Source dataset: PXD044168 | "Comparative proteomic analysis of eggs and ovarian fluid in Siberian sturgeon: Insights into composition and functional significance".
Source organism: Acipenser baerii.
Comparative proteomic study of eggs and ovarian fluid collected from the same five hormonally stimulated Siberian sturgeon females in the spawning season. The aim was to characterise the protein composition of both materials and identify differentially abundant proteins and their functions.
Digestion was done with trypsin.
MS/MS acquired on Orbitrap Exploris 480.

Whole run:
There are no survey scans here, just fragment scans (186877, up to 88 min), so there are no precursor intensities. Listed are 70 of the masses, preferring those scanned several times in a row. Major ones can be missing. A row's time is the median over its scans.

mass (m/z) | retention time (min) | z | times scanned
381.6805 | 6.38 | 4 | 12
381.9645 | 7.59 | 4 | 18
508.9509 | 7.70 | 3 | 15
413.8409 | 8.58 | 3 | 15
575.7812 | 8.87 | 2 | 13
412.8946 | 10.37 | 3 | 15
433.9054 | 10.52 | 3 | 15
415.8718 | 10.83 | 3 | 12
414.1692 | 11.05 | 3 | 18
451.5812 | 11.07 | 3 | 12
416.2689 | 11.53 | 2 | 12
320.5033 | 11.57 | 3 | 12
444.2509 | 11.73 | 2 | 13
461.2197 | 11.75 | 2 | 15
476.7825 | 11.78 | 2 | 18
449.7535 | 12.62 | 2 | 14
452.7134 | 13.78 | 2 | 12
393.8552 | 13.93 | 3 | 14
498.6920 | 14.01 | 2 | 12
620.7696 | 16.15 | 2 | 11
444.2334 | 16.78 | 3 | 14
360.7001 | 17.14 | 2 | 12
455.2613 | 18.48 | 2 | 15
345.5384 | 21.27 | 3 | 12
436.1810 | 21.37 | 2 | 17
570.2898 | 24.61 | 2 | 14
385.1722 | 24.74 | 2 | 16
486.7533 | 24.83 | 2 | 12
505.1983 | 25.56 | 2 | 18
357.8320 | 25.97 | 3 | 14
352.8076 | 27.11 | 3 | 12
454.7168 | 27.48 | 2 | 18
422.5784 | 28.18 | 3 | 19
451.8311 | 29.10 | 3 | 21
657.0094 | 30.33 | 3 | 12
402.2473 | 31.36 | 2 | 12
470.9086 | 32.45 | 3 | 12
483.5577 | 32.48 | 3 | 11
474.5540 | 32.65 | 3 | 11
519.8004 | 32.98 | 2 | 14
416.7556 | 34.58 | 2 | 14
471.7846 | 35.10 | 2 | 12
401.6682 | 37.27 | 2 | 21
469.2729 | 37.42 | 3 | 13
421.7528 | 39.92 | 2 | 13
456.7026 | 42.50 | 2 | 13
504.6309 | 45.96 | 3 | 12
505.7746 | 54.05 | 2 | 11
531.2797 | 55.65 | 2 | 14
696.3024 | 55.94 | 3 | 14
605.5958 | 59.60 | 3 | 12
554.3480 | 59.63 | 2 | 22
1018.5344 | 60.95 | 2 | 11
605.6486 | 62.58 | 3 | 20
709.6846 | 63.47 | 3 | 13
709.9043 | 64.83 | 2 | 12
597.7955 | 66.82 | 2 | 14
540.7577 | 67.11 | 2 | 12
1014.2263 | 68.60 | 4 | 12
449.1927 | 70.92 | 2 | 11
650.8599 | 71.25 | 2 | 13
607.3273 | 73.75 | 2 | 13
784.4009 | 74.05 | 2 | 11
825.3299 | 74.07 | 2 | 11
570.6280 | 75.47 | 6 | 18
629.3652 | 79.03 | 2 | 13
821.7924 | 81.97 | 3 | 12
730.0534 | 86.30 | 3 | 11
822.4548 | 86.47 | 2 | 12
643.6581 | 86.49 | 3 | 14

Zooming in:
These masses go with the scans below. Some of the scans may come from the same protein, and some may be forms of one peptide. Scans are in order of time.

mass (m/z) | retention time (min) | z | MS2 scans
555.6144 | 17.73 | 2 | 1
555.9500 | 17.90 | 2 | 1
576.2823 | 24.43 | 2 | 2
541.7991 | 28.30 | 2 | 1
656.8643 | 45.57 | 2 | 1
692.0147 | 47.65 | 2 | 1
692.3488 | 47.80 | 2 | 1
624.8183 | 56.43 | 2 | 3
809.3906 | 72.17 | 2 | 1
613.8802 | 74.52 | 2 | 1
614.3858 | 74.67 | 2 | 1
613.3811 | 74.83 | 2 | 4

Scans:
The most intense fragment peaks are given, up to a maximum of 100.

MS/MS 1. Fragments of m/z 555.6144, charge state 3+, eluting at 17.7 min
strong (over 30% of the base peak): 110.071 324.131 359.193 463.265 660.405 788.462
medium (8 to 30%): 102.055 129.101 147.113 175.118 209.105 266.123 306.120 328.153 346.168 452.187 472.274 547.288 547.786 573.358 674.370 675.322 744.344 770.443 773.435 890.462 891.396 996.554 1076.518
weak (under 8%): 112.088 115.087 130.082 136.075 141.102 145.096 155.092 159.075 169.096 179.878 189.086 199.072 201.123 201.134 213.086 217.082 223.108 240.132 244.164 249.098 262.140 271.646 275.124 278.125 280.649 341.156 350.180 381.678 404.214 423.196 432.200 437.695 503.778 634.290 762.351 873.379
Proposed sequence: HAHLTDSEVTTLPDK with an M+1 precursor (confident)
Source protein: Proheparin-binding EGF-like growth factor (EOD39_11154, A0A662YSK8, Acipenser ruthenus)
Labelled peaks:
E immonium: 102.055
H immonium: 110.071
y1-H2O: 129.101
y1: 147.113
b2: 209.105
y2: 262.140
b5-H2O++: 271.646
b5++: 280.649
b3-H2O: 328.153
b3: 346.168
y3: 359.193
b7++: 381.678
y4: 472.274
y6: 674.370
b6: 675.322
b7-H2O: 744.344
b7: 762.351
y7: 773.435
b8-H2O: 873.379
b8: 891.396

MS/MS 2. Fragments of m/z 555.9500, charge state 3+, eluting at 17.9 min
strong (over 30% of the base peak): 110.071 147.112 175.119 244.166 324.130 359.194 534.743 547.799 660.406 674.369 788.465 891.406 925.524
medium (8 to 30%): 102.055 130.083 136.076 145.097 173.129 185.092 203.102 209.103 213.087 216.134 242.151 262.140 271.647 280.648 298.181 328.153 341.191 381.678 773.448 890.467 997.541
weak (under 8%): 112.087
Proposed sequence: HAHLTDSEVTTLPDK with an M+2 precursor (confident)
Source protein: Proheparin-binding EGF-like growth factor (EOD39_11154, A0A662YSK8, Acipenser ruthenus)
Labelled peaks:
E immonium: 102.055
H immonium: 110.071
y1: 147.112
b2: 209.103
y2: 262.140
b5-H2O++: 271.647
b5++: 280.648
b3-H2O: 328.153
y3: 359.194
b7++: 381.678
y6: 674.369
y7: 773.448
b8: 891.406

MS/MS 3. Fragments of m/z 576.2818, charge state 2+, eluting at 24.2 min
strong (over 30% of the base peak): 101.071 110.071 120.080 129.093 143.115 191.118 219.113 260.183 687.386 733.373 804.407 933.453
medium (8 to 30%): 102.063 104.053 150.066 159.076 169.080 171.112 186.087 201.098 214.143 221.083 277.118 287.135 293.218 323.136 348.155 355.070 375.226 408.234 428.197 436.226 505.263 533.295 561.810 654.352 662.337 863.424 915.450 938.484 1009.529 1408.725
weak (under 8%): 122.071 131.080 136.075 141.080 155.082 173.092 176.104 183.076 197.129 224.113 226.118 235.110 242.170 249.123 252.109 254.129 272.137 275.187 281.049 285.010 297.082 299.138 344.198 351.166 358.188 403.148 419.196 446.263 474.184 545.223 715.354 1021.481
Proposed sequence: AFEAAESADIK (confident)
Source protein: Myotrophin (EOD39_4661, A0A444UHF5, Acipenser ruthenus)
Labelled peaks:
F immonium: 120.080
a2: 191.118
b2: 219.113
b3: 348.155
y7-H2O++: 358.188
y3: 375.226
internal ESAD: 403.148
b4: 419.196
y4: 446.263
y5: 533.295
y6: 662.337
y7-H2O: 715.354
y7: 733.373
y8: 804.407
y9-H2O: 915.450
y9: 933.453

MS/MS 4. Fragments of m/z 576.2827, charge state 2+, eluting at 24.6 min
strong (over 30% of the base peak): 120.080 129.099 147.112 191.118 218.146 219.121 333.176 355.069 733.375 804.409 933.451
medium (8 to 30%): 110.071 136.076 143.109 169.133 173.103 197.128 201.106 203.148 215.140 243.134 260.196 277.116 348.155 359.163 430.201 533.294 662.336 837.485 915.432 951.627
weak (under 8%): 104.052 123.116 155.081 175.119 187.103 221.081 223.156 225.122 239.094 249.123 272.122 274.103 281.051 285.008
Same precursor as scan 3 and at about the same time. The peaks in common include scan 3's b3, y5, y6, y7, y8 and y9.
Proposed sequence: AFEAAESADIK (confident)
Source protein: Myotrophin (EOD39_4661, A0A444UHF5, Acipenser ruthenus)
Labelled peaks:
F immonium: 120.080
y1: 147.112
a2: 191.118
internal FE-CO: 249.123
y2: 260.196
internal EAA: 272.122
internal SAD: 274.103
internal FE: 277.116
b3: 348.155
y5: 533.294
y6: 662.336
y7: 733.375
y8: 804.409
y9-H2O: 915.432
y9: 933.451

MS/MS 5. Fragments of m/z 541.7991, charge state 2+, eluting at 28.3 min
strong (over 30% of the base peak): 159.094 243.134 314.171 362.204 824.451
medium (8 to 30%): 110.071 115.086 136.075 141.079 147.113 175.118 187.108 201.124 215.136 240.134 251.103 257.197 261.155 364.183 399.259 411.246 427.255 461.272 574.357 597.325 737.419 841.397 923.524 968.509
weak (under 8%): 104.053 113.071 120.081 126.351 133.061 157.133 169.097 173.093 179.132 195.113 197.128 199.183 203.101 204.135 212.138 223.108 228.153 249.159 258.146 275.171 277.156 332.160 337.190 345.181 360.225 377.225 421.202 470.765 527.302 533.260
Proposed sequence: ASVSYLVSQK with an M+1 precursor (confident)
Source protein: NIPSNAP domain-containing protein (AOXY_G352, A0AAD8GJT1, Acipenser oxyrinchus)
Labelled peaks:
Y immonium: 136.075
y1: 147.113
b3-H2O: 240.134
b3: 258.146
y2: 275.171
y3: 362.204
y4: 461.272
y5: 574.357
y6: 737.419
y7: 824.451
y8: 923.524

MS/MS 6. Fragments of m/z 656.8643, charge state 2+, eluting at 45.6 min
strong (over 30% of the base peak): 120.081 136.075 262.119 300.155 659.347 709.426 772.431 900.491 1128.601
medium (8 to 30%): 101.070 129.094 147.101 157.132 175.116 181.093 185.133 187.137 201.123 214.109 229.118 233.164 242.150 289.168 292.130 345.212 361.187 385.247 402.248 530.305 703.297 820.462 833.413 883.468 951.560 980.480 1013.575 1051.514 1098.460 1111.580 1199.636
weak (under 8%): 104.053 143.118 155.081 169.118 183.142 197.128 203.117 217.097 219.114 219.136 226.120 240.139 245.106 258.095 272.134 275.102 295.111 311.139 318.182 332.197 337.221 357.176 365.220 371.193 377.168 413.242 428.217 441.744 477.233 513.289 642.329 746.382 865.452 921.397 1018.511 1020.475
Proposed sequence: LADLQIEQLNR (confident)
Source protein: Proheparin-binding EGF-like growth factor (EOD39_11154, A0A662YSK8, Acipenser ruthenus)
Labelled peaks:
Q immonium: 101.070
a2: 157.132
internal DL-CO: 201.123
internal DL: 229.118
internal LQ: 242.150
y2-NH3: 272.134
b3: 300.155
internal DLQ: 357.176
internal QIE: 371.193
a4: 385.247
y3: 402.248
b4: 413.242
internal ADLQ: 428.217
y7-H2O++: 441.744
y4: 530.305
y5: 659.347
y6: 772.431
y7-NH3: 883.468
y7: 900.491
y8: 1013.575
y9-NH3: 1111.580
y9: 1128.601
y10: 1199.636

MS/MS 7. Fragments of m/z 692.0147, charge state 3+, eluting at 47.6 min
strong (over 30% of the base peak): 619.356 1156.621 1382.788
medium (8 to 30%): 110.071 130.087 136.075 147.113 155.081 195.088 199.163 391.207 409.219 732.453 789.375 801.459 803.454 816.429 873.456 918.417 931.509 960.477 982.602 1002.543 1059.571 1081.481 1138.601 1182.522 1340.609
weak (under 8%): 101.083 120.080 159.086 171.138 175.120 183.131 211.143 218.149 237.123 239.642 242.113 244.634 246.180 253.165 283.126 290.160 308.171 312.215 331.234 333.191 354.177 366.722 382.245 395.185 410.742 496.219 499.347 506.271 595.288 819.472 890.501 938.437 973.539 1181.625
Proposed sequence: HGITPLLSATYEGHVTC(+45.99)VK with an M+2 precursor (confident)
Source protein: Myotrophin (EOD39_4661, A0A444UHF5, Acipenser ruthenus)
Labelled peaks:
H immonium: 110.071
y1-NH3: 130.087
Y immonium: 136.075
y1: 147.113
b2: 195.088
internal PL: 211.143
b5-H2O++: 244.634
y2: 246.180
b3-H2O: 290.160
b3: 308.171
b7++: 366.722
b4-H2O: 391.207
y3: 395.185
b4: 409.219
y4: 496.219
b5: 506.271
y5: 595.288
b6: 619.356
y7: 789.375
b8-H2O: 801.459
b8: 819.472
b9: 890.501
y8: 918.417
b10-H2O: 973.539
y9: 1081.481
y10: 1182.522
y12: 1340.609

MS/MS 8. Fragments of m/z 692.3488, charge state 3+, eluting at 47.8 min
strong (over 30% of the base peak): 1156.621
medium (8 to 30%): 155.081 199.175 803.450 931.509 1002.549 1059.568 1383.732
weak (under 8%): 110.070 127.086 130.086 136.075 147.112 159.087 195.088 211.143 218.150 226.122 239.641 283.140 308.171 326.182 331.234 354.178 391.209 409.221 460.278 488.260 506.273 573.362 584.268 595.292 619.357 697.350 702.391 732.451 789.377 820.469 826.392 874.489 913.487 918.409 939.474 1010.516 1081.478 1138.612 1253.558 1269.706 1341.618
Proposed sequence: HGITPLLSATYEGHVTC(+45.99)VK with an M+3 precursor (confident)
Source protein: Myotrophin (EOD39_4661, A0A444UHF5, Acipenser ruthenus)
Labelled peaks:
H immonium: 110.070
y1-NH3: 130.086
Y immonium: 136.075
y1: 147.112
b2: 195.088
b3: 308.171
b4-H2O: 391.209
b4: 409.221
b5-H2O: 488.260
b5: 506.273
y5: 595.292
b6: 619.357
b7: 732.451
y7: 789.377
y8: 918.409
y17++: 939.474
y9: 1081.478
y11: 1253.558

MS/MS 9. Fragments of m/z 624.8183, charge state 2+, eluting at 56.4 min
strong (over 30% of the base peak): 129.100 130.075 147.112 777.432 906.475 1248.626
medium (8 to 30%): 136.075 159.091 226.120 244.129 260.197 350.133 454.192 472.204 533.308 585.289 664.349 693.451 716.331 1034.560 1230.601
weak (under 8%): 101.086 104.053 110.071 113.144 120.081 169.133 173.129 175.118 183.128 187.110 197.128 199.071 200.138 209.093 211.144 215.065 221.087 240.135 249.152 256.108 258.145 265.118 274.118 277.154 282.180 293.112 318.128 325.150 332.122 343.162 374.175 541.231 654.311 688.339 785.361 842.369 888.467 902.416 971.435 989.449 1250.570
Proposed sequence: (+42.01)-GDKELMWSLK (confident)
Source protein: Myotrophin (EOD39_4661, A0A444UHF5, Acipenser ruthenus)
Labelled peaks:
M immonium: 104.053
y1: 147.112
W immonium: 159.091
b2: 215.065
internal KE-H2O: 240.135
internal DK: 244.129
internal WS-H2O: 256.108
internal KE: 258.145
y2: 260.197
internal WS: 274.118
internal MW: 318.128
b3-H2O: 325.150
b3: 343.162
internal ELM: 374.175
b4-H2O: 454.192
b4: 472.204
y4: 533.308
b5: 585.289
y5: 664.349
b6: 716.331
y6: 777.432
y7-H2O: 888.467
b7: 902.416
y7: 906.475
b8-H2O: 971.435
b8: 989.449
y8: 1034.560
parent: 1248.626

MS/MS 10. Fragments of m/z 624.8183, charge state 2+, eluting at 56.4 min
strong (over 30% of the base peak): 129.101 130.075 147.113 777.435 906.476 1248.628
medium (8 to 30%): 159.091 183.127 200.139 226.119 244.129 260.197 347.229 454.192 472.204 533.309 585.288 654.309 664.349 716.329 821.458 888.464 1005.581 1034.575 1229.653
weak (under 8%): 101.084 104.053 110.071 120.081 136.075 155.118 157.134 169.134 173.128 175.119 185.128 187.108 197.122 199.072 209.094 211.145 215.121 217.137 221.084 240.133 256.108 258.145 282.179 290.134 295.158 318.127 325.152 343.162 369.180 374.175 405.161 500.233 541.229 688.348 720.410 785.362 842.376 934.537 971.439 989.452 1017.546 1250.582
Same precursor as scan 9 and at about the same time. The peaks in common include scan 9's b6, y1, y2, y4, y5, y6, y7 and y8.
Proposed sequence: (+42.01)-GDKELMWSLK (confident)
Source protein: Myotrophin (EOD39_4661, A0A444UHF5, Acipenser ruthenus)
Labelled peaks:
M immonium: 104.053
y1-H2O: 129.101
y1: 147.113
W immonium: 159.091
internal KE-H2O: 240.133
internal DK: 244.129
internal KE: 258.145
y2: 260.197
internal MW-CO: 290.134
internal MW: 318.127
b3-H2O: 325.152
b3: 343.162
y3: 347.229
internal ELM: 374.175
internal MWS: 405.161
b4-H2O: 454.192
b4: 472.204
y4: 533.309
b5: 585.288
y5: 664.349
b6: 716.329
y6: 777.435
y7-H2O: 888.464
y7: 906.476
b8-H2O: 971.439
y8-NH3: 1017.546
y8: 1034.575
parent: 1248.628

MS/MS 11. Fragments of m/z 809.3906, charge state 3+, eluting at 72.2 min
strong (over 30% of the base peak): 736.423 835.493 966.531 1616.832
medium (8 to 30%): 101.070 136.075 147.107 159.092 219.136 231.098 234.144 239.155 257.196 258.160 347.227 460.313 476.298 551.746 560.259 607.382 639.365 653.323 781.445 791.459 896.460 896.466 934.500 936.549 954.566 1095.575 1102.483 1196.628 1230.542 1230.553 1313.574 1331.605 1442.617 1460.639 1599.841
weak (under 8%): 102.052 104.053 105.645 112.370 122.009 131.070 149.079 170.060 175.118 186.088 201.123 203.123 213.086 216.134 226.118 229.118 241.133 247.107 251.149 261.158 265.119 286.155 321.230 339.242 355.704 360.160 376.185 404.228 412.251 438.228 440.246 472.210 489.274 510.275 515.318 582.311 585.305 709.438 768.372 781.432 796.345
Proposed sequence: KPLHYAADC(+45.99)GQTEMVEFLLSK (confident)
Source protein: Myotrophin (EOD39_4661, A0A444UHF5, Acipenser ruthenus)
Labelled peaks:
Q immonium: 101.070
M immonium: 104.053
Y immonium: 136.075
internal GQ: 186.088
internal LS: 201.123
internal TE-H2O: 213.086
y2-H2O: 216.134
internal VE: 229.118
internal TE: 231.098
y2: 234.144
internal LH: 251.149
internal FL: 261.158
b3-H2O: 321.230
b3: 339.242
y3: 347.227
b6++: 355.704
internal EMV: 360.160
internal VEF: 376.185
y4: 460.313
b4: 476.298
internal VEFL: 489.274
b10++: 551.746
y5: 607.382
b5: 639.365
y6: 736.423
b7: 781.432
b14++: 796.345
y7: 835.493
b8: 896.460
y8: 966.531
y9: 1095.575
b10: 1102.483
y10: 1196.628
b11: 1230.542
b12-H2O: 1313.574
b12: 1331.605
b13-H2O: 1442.617
b13: 1460.639

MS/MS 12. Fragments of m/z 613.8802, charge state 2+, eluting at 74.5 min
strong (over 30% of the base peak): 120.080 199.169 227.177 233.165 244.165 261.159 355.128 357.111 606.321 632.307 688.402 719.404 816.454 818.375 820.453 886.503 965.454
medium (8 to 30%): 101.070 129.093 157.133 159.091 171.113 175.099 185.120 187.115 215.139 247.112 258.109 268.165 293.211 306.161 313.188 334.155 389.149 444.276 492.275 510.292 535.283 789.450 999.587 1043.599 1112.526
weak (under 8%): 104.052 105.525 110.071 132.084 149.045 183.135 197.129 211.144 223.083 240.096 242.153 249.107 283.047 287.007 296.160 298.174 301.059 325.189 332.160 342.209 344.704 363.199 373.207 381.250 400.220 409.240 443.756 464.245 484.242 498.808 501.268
Proposed sequence: LLLPTPFSPLK with an M+1 precursor (confident)
Source protein: NIPSNAP domain-containing protein (AOXY_G352, A0AAD8GJT1, Acipenser oxyrinchus)
Labelled peaks:
F immonium: 120.080
b2: 227.177
internal PTP: 296.160
internal SPL: 298.174
internal PFS: 332.160
y6++: 344.704
y8++: 443.756
y6: 688.402
y7: 789.450
y8: 886.503
y9: 999.587

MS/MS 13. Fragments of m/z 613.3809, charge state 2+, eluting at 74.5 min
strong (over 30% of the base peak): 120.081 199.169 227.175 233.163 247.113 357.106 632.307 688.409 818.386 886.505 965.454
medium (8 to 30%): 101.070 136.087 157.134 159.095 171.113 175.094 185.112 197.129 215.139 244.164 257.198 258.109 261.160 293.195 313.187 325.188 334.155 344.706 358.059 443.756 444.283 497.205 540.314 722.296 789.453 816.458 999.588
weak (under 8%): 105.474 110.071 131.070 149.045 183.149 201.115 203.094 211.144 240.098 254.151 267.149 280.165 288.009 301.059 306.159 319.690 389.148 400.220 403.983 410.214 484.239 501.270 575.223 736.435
Proposed sequence: LLLPTPFSPLK (likely)
Source protein: NIPSNAP domain-containing protein (AOXY_G352, A0AAD8GJT1, Acipenser oxyrinchus), if the peptide is right
Labelled peaks:
F immonium: 120.081
b2: 227.175
y6++: 344.706
y8++: 443.756
y4: 444.283
y6: 688.409
y7: 789.453
y8: 886.505
y9: 999.588

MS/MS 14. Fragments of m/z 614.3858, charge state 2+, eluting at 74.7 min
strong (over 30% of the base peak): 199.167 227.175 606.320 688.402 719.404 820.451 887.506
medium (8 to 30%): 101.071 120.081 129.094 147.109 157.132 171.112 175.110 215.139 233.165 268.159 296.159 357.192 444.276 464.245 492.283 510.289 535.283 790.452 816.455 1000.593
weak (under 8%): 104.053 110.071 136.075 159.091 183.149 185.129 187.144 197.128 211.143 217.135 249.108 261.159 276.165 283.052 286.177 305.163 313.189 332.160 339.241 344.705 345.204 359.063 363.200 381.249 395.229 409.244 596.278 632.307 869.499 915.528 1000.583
Proposed sequence: LLLPTPFSPLK with an M+2 precursor (confident)
Source protein: NIPSNAP domain-containing protein (AOXY_G352, A0AAD8GJT1, Acipenser oxyrinchus)
Labelled peaks:
F immonium: 120.081
b2: 227.175
y3-H2O: 339.241
y6++: 344.705
y6++ iso1: 345.204
y7++: 395.229
y4: 444.276
y6: 688.402

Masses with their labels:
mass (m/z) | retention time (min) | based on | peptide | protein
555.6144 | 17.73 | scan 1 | HAHLTDSEVTTLPDK with an M+1 precursor | Proheparin-binding EGF-like growth factor (A0A662YSK8)
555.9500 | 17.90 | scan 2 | HAHLTDSEVTTLPDK with an M+2 precursor | Proheparin-binding EGF-like growth factor (A0A662YSK8)
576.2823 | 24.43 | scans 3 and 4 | AFEAAESADIK | Myotrophin (A0A444UHF5)
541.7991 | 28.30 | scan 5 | ASVSYLVSQK with an M+1 precursor | NIPSNAP domain-containing protein (A0AAD8GJT1)
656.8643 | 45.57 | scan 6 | LADLQIEQLNR | Proheparin-binding EGF-like growth factor (A0A662YSK8)
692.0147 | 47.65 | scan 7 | HGITPLLSATYEGHVTC(+45.99)VK with an M+2 precursor | Myotrophin (A0A444UHF5)
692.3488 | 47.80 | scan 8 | HGITPLLSATYEGHVTC(+45.99)VK with an M+3 precursor | Myotrophin (A0A444UHF5)
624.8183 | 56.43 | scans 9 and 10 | (+42.01)-GDKELMWSLK | Myotrophin (A0A444UHF5)
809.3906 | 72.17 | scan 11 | KPLHYAADC(+45.99)GQTEMVEFLLSK | Myotrophin (A0A444UHF5)
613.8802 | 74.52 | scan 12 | LLLPTPFSPLK with an M+1 precursor | NIPSNAP domain-containing protein (A0AAD8GJT1)
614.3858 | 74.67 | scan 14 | LLLPTPFSPLK with an M+2 precursor | NIPSNAP domain-containing protein (A0AAD8GJT1)
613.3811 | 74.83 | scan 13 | LLLPTPFSPLK (uncertain) | NIPSNAP domain-containing protein (A0AAD8GJT1), if the peptide is right

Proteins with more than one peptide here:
- Scans 1, 2 and 6: 2 peptides of Proheparin-binding EGF-like growth factor (EOD39_11154, A0A662YSK8, Acipenser ruthenus). These scans cover residues 226-236 and 240-254 of its 370 residues.
- Scans 3, 4, 7, 8, 9, 10 and 11: 4 peptides of Myotrophin (EOD39_4661, A0A444UHF5, Acipenser ruthenus). These scans cover residues 2-11, 37-57, 67-85 and 104-114 of its 118 residues.
- Scans 5, 12 and 14: 2 peptides of NIPSNAP domain-containing protein (AOXY_G352, A0AAD8GJT1, Acipenser oxyrinchus). These scans cover residues 230-239 and 242-252 of its 252 residues. Scan 13 may belong here too.